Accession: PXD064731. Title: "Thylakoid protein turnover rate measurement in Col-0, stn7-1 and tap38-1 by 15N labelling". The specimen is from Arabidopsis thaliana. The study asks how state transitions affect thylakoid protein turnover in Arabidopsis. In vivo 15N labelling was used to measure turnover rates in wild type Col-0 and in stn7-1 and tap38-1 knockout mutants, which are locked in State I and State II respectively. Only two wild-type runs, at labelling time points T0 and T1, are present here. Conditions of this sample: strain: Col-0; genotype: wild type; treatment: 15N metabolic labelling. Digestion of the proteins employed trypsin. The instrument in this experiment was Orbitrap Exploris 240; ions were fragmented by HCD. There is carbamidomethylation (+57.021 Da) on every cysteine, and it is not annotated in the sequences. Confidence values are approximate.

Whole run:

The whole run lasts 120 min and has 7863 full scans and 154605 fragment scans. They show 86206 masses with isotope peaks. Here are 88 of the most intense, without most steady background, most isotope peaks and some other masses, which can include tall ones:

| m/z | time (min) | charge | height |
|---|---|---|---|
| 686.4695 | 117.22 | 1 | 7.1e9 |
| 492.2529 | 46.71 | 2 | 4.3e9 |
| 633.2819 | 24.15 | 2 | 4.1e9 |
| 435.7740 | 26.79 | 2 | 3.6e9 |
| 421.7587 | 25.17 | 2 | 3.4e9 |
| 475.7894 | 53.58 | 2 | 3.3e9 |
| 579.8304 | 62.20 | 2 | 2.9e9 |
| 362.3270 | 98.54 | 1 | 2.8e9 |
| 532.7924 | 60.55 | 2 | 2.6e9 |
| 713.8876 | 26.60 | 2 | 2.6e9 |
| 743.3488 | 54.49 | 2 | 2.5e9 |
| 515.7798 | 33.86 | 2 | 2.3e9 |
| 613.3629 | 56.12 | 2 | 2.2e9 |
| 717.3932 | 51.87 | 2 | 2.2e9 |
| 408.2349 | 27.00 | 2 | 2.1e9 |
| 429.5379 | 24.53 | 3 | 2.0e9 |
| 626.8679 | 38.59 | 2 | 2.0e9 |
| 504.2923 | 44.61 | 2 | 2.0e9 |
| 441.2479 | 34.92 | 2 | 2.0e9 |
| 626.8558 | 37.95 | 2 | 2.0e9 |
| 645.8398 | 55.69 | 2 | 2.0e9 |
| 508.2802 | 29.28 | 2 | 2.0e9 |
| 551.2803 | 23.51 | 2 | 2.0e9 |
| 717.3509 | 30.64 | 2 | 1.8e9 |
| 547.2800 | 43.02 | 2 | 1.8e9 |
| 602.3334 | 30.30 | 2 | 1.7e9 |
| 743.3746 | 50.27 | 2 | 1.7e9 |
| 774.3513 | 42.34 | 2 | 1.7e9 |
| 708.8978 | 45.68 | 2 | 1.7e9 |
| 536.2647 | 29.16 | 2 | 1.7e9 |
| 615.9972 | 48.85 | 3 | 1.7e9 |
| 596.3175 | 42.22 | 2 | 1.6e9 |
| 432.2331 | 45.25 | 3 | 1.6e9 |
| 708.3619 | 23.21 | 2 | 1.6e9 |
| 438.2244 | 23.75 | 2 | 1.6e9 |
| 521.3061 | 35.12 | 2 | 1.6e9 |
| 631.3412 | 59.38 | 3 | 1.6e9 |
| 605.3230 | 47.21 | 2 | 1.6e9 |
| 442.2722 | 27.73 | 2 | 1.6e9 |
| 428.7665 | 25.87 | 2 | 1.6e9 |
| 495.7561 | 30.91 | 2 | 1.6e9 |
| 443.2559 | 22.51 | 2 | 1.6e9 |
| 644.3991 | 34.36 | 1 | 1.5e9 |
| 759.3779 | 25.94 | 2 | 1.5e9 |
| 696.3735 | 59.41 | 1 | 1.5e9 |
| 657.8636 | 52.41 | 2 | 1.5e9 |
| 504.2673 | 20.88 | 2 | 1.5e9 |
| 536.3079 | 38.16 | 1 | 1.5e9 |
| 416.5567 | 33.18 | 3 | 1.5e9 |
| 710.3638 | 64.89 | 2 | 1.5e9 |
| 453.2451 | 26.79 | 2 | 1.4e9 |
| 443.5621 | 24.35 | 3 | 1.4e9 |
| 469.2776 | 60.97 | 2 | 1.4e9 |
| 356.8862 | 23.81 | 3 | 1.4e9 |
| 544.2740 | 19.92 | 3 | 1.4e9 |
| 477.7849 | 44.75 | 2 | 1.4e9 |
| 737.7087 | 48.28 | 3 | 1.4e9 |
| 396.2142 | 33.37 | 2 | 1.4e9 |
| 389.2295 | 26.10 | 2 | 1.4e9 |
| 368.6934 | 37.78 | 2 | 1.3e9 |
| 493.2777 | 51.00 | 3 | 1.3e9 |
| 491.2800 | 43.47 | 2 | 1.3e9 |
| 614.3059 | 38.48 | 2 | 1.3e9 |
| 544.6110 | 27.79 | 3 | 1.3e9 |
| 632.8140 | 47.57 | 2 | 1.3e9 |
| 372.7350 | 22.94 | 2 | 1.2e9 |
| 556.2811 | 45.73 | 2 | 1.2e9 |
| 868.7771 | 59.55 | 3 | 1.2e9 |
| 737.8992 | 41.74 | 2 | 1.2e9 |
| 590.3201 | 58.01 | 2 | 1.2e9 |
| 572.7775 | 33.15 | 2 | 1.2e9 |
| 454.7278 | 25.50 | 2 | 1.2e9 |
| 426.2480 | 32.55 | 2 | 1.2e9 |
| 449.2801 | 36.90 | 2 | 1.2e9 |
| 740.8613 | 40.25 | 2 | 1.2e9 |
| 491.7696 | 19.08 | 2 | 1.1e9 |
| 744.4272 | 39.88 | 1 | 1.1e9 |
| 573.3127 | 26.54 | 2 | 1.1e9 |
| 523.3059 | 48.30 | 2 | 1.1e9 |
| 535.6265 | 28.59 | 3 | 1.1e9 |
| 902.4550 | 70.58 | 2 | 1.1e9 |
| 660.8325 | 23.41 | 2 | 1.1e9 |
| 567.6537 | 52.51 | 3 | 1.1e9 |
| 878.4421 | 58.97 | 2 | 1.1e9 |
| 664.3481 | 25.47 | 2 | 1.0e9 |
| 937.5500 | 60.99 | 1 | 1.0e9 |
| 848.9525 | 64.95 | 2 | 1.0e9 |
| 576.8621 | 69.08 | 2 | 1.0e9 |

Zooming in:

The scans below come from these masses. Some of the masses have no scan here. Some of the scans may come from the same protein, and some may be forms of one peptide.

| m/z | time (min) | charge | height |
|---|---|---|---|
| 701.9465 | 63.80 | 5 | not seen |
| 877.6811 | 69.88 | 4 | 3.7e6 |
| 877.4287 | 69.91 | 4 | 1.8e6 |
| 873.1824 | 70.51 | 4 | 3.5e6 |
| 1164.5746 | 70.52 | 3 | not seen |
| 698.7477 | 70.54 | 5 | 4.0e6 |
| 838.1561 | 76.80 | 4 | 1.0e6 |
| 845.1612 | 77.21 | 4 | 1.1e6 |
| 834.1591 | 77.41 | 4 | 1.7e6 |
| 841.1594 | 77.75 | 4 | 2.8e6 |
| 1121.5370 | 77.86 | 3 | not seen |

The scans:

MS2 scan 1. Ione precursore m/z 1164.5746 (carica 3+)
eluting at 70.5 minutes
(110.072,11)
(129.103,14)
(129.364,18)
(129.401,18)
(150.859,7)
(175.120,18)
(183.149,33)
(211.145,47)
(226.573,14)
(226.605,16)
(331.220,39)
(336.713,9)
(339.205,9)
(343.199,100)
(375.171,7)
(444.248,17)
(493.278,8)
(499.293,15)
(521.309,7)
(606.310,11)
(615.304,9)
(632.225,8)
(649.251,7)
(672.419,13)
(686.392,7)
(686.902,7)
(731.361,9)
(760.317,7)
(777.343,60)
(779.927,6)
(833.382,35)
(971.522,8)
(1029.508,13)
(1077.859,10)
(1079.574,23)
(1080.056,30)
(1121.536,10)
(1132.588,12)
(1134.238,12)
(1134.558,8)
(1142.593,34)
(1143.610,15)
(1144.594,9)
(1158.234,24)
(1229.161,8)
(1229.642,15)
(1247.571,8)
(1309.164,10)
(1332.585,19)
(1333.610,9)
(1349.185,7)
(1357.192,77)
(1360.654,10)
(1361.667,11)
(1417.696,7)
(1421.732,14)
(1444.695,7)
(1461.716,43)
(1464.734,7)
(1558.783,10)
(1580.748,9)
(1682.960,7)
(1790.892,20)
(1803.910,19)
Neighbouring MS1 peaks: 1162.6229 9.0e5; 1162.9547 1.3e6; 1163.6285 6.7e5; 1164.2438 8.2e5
Proposed peptide: KMDNCKPCGGAIPLCMVGEFN[Deamidated]LPLDIIDRR at M+1, medium, 70% / KMDNCKPCGGAIPLCMVGEFNLPLDIIDRR at M+2, very low, 20%
The 1 Da shift has two readings: isotope or deamidation.
What each peak is under the best match:
y1	175.120
y2	331.220
y5^2	336.713
int(GAIP)	339.205
b3	375.171
y8^2	499.293
b5-NH3	632.225
b5	649.251
y5	672.419
b6-NH3	760.317
b6	777.343
y13^2	779.927
y28^3	1077.859
y18^2	1080.056
y29^3	1121.536
prec-H2O^3	1158.234
y22^2	1229.161
b22^2	1247.571
y23^2	1309.164
b12	1332.585
y24-NH3^2	1349.185
y25^2	1421.732
y27^2	1558.783
b28^2	1580.748

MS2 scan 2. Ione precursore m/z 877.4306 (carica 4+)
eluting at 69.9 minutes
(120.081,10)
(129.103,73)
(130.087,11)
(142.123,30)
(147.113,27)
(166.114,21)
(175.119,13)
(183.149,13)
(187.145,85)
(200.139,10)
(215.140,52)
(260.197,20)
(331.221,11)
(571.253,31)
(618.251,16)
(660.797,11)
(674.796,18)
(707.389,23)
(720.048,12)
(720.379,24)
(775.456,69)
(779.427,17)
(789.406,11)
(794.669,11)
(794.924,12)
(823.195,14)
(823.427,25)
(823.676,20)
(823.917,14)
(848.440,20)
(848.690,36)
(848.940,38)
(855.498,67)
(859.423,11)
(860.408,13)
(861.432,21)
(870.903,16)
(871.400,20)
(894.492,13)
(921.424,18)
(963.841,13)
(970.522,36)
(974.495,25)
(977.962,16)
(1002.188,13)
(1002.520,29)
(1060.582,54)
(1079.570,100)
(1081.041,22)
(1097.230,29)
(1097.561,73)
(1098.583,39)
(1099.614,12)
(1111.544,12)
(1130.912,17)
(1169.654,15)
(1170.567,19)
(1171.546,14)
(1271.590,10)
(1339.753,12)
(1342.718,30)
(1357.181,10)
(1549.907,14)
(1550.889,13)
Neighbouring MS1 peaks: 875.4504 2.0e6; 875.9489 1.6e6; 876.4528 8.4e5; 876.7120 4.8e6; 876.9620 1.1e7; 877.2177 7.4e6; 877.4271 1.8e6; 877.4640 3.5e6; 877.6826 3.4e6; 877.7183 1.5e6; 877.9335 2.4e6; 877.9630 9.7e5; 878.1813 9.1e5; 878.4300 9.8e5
Proposed peptide: KM[Oxidation]DNCKPCGGAIPLCMVGEFNLPLDIIDRR at M+1, fairly high, 90%
What each peak is:
immonium F	120.081
y2^2	166.114
y1	175.119
y2	331.221
b11^2	618.251
b12^2	674.796
y18^3	720.048
y18^3 13C	720.379
y13^2	779.427
y15^2	894.492
y16^2	974.495
y18^2	1079.570
y24^2	1357.181

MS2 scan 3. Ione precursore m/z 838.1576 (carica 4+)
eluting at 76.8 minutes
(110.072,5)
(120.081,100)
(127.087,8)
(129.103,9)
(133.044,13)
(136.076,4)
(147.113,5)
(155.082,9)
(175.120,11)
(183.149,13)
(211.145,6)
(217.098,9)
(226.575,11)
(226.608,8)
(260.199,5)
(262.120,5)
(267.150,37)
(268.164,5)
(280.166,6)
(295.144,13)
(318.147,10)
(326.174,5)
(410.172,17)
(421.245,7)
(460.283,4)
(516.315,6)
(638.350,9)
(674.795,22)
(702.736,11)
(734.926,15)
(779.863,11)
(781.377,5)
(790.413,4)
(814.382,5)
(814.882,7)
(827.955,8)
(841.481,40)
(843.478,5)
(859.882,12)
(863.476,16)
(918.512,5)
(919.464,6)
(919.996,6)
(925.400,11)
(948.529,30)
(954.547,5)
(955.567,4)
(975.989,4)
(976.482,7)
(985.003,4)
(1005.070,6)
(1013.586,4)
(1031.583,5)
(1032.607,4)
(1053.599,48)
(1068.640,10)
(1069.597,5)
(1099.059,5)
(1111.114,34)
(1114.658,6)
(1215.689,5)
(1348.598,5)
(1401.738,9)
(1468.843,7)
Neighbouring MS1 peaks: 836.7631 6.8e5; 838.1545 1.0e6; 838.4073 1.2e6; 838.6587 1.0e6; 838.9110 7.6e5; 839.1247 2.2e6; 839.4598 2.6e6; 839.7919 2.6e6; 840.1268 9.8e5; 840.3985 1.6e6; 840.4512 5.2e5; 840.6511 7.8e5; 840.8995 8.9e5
Proposed peptide: KM[Oxidation]DNCKPCGGAIPLCMVGEFNLPLDIIDR, fairly high, 90%
What each peak is:
immonium F	120.081
immonium C(cam)	133.044
y1	175.120
int(PLD)	326.174
y7^2	421.245
y4	516.315
b12^2	674.795
b14^2	779.863
y7	841.481
b15^2	859.882
b16^2	925.400
y10	1215.689
b12	1348.598
y12	1401.738

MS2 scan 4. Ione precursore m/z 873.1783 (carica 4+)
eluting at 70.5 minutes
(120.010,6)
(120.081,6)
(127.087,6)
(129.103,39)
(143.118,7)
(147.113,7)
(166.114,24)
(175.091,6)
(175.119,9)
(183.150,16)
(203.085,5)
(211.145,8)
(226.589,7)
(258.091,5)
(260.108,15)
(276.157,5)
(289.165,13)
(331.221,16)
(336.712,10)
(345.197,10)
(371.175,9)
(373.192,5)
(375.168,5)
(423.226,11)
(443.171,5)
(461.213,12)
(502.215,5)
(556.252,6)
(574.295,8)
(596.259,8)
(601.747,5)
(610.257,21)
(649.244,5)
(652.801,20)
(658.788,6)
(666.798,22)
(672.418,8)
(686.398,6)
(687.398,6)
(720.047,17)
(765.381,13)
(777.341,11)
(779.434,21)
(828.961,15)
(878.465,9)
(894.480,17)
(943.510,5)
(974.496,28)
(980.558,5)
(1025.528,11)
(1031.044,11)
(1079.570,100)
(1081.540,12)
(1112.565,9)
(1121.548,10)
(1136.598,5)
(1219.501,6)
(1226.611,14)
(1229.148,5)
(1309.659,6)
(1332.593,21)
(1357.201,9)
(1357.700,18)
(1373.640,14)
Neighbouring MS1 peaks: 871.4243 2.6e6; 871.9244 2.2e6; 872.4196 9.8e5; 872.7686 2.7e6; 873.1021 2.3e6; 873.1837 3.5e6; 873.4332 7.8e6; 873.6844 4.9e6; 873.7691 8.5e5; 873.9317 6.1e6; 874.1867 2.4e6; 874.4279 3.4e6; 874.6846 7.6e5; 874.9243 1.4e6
Proposed peptide: KMDNCKPCGGAIPLCMVGEFNLPLDIIDRR, fairly high, 90%
What each peak is:
immonium F	120.081
y2^2	166.114
y1	175.119
int(IP-CO)	183.150
int(IP)	211.145
int(PC)	258.091
y2	331.221
y5^2	336.712
int(PLC)	371.175
b3	375.168
int(PCGGA)	443.171
int(PLCM)	502.215
b11-NH3^2	601.747
b11^2	610.257
b5	649.244
b12^2	666.798
y5	672.418
y11^2	686.398
y18^3	720.047
b6	777.341
y13^2	779.434
y14^2	828.961
y15^2	894.480
y16^2	974.496
y8-NH3	980.558
y17^2	1031.044
y18^2	1079.570
b11	1219.501
b12	1332.593
y24^2	1357.201
y24^2 13C	1357.700
Likely co-fragmented peptide: AMGIM[Oxidation]NSFINDIFEK (2+), giving y1 147.113, b2 203.085, b3 260.108, y2 276.157, b4 373.192, y3 423.226, y6 765.381, y7 878.465, y8 1025.528, y9 1112.565, y10 1226.611, y11 1373.640

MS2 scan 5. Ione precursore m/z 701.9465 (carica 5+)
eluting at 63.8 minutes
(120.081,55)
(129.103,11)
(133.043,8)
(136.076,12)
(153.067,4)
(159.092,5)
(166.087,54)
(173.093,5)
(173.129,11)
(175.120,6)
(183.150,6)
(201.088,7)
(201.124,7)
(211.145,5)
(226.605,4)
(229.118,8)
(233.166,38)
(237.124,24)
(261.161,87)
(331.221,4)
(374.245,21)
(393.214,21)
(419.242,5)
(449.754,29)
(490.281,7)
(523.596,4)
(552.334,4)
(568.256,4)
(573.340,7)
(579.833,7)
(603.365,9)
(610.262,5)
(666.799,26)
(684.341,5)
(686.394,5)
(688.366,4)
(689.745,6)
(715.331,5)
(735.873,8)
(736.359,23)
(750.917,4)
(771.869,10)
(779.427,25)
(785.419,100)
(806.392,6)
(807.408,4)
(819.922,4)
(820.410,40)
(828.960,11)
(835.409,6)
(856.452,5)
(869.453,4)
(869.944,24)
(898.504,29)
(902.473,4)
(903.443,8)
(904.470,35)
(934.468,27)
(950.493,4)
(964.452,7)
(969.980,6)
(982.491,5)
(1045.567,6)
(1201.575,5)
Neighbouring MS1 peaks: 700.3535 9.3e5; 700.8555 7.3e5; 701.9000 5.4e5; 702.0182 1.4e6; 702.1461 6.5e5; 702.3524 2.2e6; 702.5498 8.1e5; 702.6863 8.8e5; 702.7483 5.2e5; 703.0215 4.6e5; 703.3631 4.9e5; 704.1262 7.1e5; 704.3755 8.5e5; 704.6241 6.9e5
Compared with scan 4, this peptide measures about 16.01 Da heavier. Recurring here: scan 4's b11^2, b12^2, y1, y2, y11^2, y13^2 and y14^2. Shifted by that mass, divided by the ion's charge: scan 4's y15^2 to 902.473, y16^2 to 982.491.
Proposed peptide: KMDNCKPCGGAIPLCM[Oxidation]VGEFNLPLDIIDRR, fairly high, 90%
What each peak is:
immonium F	120.081
immonium C(cam)	133.043
y1	175.120
y2	331.221
b15^3	568.256
b11^2	610.262
b12^2	666.799
y11^2	686.394
b13^2	715.331
y12^2	750.917
b14^2	771.869
y13^2	779.427
y14^2	828.960
y15^2	902.473
y16-CH4SO^2	950.493
y16^2	982.491

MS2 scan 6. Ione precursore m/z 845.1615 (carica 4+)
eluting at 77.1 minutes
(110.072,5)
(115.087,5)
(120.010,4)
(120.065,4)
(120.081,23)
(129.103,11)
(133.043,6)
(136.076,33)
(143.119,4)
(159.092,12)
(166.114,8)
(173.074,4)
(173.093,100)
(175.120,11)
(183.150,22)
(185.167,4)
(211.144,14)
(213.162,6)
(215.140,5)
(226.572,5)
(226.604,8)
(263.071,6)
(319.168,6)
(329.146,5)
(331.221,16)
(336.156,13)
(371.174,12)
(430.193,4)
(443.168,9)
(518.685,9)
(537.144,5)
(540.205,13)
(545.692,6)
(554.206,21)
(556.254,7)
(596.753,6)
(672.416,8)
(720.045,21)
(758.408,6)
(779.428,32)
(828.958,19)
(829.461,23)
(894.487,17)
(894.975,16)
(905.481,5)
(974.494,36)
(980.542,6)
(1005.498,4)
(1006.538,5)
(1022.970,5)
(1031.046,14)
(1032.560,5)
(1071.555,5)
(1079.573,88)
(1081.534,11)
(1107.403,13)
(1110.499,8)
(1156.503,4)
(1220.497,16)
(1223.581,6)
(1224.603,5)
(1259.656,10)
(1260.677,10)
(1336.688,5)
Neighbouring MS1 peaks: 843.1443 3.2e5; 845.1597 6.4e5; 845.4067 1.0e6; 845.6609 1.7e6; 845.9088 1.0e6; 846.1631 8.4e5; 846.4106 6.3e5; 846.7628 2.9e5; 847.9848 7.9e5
Relative to scan 5, the neutral mass is about 128.08 Da lighter. Recurring here: scan 5's y1, y2, y13^2 and y14^2.
Proposed peptide: M[Oxidation]DNCKPCGGAIPLCMVGEFNLPLDIIDRR, fairly high, 90%
What each peak is:
immonium F	120.081
immonium C(cam)	133.043
y2^2	166.114
y1	175.120
int(IP-CO)	183.150
int(IP)	211.144
b2	263.071
y2	331.221
int(PLC)	371.174
b9^2	518.685
b4	537.144
b10-NH3^2	545.692
b10^2	554.206
int(PCGGAI)	556.254
y5	672.416
y18^3	720.045
y13^2	779.428
y14^2	828.958
y14^2 13C	829.461
y15^2	894.487
y16^2	974.494
y17^2	1031.046
y18^2	1079.573
b10	1107.403
b11	1220.497

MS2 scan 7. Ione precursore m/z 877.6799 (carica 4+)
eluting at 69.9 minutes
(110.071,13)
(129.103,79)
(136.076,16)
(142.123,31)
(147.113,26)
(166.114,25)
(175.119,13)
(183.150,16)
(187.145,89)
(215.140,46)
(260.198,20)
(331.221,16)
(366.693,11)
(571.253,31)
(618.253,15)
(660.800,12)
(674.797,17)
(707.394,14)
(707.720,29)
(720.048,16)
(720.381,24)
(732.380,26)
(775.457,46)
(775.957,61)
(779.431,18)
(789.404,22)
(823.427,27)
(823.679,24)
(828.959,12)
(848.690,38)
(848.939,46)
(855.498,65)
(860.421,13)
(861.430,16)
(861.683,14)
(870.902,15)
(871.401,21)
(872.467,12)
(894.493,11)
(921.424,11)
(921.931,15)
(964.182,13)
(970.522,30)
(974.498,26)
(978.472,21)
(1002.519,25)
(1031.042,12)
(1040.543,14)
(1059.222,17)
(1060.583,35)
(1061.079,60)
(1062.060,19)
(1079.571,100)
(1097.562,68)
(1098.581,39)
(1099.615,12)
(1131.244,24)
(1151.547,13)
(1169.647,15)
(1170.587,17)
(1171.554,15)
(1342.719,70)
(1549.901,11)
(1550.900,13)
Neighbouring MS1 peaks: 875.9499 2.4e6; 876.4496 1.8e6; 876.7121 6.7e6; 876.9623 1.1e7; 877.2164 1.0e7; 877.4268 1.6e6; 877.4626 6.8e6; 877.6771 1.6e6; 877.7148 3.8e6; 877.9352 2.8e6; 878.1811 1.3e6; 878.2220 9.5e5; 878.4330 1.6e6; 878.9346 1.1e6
Proposed peptide: KM[Oxidation]DNCKPCGGAIPLCMVGEFNLPLDIIDRR at M+2, fairly high, 85% / another sequence or form, very low, 15%
What each peak is:
y2^2	166.114
y1	175.119
y2	331.221
b11^2	618.253
b12^2	674.797
y18^3	720.048
y18^3 13C	720.381
y13^2	779.431
y14^2	828.959
y15^2	894.493
y16^2	974.498
y17^2	1031.042
y18^2	1079.571

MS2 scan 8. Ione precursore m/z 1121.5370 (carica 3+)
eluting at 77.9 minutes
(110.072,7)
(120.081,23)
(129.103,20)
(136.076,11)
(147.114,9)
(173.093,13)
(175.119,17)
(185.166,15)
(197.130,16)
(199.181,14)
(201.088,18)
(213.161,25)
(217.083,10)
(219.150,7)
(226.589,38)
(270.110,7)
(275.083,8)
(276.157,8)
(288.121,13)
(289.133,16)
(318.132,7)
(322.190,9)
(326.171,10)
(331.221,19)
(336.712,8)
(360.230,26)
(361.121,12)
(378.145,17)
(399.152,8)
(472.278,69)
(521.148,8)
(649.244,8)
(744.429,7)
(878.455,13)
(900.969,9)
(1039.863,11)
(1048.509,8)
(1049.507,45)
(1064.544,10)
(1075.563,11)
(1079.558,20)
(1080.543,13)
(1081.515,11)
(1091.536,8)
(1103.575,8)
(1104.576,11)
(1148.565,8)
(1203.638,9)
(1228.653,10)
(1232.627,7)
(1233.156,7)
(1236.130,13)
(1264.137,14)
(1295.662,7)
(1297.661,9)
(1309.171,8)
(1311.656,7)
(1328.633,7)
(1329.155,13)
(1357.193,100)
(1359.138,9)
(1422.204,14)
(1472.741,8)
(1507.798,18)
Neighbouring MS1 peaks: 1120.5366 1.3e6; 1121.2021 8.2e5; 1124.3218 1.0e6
Proposed peptide: MDNCKPCGGAIPLCMVGEFNLPLDIIDRR at M+1, fairly high, 90%
What each peak is:
immonium F	120.081
y1	175.119
int(CGG)	275.083
int(PLD)	326.171
y2	331.221
y5^2	336.712
b3	361.121
b4	521.148
b5	649.244
y18^2	1079.558
y22^2	1228.653
y24^2	1357.193

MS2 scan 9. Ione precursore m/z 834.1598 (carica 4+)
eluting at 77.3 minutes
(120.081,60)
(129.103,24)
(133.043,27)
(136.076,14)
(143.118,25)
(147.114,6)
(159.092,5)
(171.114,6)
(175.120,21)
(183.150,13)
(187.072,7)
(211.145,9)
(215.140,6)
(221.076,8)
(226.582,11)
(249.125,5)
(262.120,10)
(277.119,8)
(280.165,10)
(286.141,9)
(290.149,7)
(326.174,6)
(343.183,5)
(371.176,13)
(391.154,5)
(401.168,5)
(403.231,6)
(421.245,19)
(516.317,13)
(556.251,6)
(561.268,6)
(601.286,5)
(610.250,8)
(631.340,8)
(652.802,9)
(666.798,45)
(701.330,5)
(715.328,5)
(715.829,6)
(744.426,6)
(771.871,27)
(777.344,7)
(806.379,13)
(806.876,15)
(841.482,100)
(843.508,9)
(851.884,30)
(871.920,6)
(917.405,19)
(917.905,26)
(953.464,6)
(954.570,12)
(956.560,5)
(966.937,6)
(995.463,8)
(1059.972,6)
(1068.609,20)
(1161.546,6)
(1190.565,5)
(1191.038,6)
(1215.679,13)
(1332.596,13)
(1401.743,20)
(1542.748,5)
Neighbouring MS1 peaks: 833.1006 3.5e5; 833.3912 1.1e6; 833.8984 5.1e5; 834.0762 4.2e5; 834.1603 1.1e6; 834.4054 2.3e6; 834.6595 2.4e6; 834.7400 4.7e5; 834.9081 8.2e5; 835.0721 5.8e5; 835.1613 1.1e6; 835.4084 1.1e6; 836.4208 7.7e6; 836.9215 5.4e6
Compared with scan 3, this peptide measures about 15.99 Da lighter. The peaks in common include scan 3's y1, y4, y7, y7^2, y10 and y12. Shifted by that mass, divided by the ion's charge: scan 3's b12 to 1332.596, b12^2 to 666.798, b14^2 to 771.871, b15^2 to 851.884, b16^2 to 917.405.
Proposed peptide: KMDNCKPCGGAIPLCMVGEFNLPLDIIDR, high, 99%
What each peak is:
immonium F	120.081
immonium C(cam)	133.043
y1	175.120
int(IP-CO)	183.150
int(GE)	187.072
int(IP)	211.145
int(EF-CO)	249.125
int(FN)	262.120
int(EF)	277.119
int(VGE)	286.141
y2	290.149
int(PLD)	326.174
int(PLC)	371.176
y3	403.231
y7^2	421.245
y4	516.317
int(PLCMV)	601.286
b11^2	610.250
y5	631.340
b12^2	666.798
b13^2	715.328
b13^2 13C	715.829
y6	744.426
b14^2	771.871
b6	777.344
y7	841.482
b15^2	851.884
b16^2	917.405
b16^2 13C	917.905
y8	954.570
b17^2	966.937
b18^2	995.463
b19^2	1059.972
y9	1068.609
y10	1215.679
b12	1332.596
y12	1401.743
b14	1542.748

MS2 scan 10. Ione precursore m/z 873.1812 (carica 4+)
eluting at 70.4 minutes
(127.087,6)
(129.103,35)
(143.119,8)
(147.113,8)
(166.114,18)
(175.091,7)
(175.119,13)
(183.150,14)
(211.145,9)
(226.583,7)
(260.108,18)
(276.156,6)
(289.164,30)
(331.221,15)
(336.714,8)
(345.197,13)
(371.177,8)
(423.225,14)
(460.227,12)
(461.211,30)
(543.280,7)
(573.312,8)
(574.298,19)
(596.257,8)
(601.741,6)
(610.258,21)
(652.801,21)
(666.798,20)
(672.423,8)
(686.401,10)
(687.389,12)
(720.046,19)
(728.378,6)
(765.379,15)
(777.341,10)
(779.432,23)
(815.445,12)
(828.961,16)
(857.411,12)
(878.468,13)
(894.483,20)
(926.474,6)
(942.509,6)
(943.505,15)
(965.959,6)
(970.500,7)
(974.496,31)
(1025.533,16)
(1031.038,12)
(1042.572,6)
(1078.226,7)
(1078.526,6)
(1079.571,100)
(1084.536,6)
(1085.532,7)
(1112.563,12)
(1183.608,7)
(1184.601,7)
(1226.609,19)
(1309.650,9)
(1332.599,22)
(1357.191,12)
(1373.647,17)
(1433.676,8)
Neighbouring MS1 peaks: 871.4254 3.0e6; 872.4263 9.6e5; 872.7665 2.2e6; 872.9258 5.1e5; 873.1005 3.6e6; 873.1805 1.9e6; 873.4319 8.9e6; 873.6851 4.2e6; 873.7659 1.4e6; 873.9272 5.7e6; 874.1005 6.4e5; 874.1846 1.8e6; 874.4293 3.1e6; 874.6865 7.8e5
Same precursor as scan 4 and at about the same time. Shared peaks include scan 4's y13^2, y14^2, y15^2, y16^2, y17^2, y18^2, y18^3 and y24^2.
Proposed peptide: KMDNCKPCGGAIPLCMVGEFNLPLDIIDRR, fairly high, 90%
What each peak is:
y2^2	166.114
y1	175.119
int(IP-CO)	183.150
int(IP)	211.145
y2	331.221
y5^2	336.714
int(PLC)	371.177
b11-NH3^2	601.741
b11^2	610.258
b12^2	666.798
y5	672.423
y11^2	686.401
y18^3	720.046
b6	777.341
y13^2	779.432
y14^2	828.961
y15^2	894.483
y16^2	974.496
y17^2	1031.038
y18^2	1079.571
b12	1332.599
y24^2	1357.191
Likely co-fragmented peptide: AMGIM[Oxidation]NSFINDIFEK (2+), giving y1 147.113, b3 260.108, y2 276.156, y3 423.225, y6 765.379, y7 878.468, y8 1025.533, y9 1112.563, y10 1226.609, y11 1373.647

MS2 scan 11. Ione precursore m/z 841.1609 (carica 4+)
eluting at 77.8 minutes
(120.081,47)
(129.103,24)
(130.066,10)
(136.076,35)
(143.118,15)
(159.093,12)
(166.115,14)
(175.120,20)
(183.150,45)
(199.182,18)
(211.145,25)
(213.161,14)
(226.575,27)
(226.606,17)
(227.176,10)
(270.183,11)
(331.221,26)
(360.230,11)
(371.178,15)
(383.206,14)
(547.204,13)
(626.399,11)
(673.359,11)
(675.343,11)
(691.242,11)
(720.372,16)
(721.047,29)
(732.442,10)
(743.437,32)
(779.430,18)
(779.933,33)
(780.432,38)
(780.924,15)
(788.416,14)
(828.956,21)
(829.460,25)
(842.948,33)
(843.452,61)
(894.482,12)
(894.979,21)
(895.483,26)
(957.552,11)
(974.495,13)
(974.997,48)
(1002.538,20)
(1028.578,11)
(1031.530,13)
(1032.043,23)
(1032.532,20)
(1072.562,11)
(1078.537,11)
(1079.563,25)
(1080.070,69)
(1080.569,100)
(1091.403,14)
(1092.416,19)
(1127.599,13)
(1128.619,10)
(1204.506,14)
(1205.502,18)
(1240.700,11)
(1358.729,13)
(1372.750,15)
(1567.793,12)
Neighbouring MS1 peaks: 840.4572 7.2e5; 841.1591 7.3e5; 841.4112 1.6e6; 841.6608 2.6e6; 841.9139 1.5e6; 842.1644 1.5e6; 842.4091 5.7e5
Compared with scan 6, this peptide measures about 16.00 Da lighter. Recurring here: scan 6's y1, y2, y2^2, y13^2, y14^2, y15^2, y16^2 and y18^2. Shifted by that mass: that scan's b10 to 1091.403, b11 to 1204.506.
Proposed peptide: MDNCKPCGGAIPLCMVGEFNLPLDIIDRR, fairly high, 90%
What each peak is:
immonium F	120.081
y2^2	166.115
y1	175.120
y2	331.221
y13^2	779.430
y13^2 13C	779.933
y13^2 13C2	780.432
y14^2	828.956
y14^2 13C	829.460
y15^2	894.482
y15^2 13C	894.979
y15^2 13C2	895.483
y16^2	974.495
y18^2	1079.563
b10	1091.403
b10 13C	1092.416
y19-NH3^2	1127.599
b11	1204.506
b11 13C	1205.502

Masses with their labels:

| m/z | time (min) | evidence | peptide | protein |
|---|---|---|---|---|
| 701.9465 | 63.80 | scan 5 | KMDNCKPCGGAIPLCM[Oxidation]VGEFNLPLDIIDRR | CHLP |
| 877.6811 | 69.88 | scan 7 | KM[Oxidation]DNCKPCGGAIPLCMVGEFNLPLDIIDRR at M+2 | CHLP |
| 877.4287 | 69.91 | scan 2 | KM[Oxidation]DNCKPCGGAIPLCMVGEFNLPLDIIDRR at M+1 | CHLP |
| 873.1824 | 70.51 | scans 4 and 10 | KMDNCKPCGGAIPLCMVGEFNLPLDIIDRR | CHLP |
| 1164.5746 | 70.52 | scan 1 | KMDNCKPCGGAIPLCMVGEFN[Deamidated]LPLDIIDRR at M+1 (uncertain) | CHLP |
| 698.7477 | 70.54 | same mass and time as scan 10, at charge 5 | KMDNCKPCGGAIPLCMVGEFNLPLDIIDRR | CHLP |
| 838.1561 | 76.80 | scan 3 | KM[Oxidation]DNCKPCGGAIPLCMVGEFNLPLDIIDR | CHLP |
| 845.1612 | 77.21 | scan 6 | M[Oxidation]DNCKPCGGAIPLCMVGEFNLPLDIIDRR | CHLP |
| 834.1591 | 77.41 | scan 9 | KMDNCKPCGGAIPLCMVGEFNLPLDIIDR | CHLP |
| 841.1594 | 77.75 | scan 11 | MDNCKPCGGAIPLCMVGEFNLPLDIIDRR | CHLP |
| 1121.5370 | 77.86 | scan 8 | MDNCKPCGGAIPLCMVGEFNLPLDIIDRR at M+1 | CHLP |

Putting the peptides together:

- Scans 1, 2, 3, 4, 5, 6, 7, 8, 9, 10 and 11: 3 peptides of Geranylgeranyl diphosphate reductase, chloroplastic (CHLP, Q9CA67). These scans cover residues 87-116 of its 467 residues.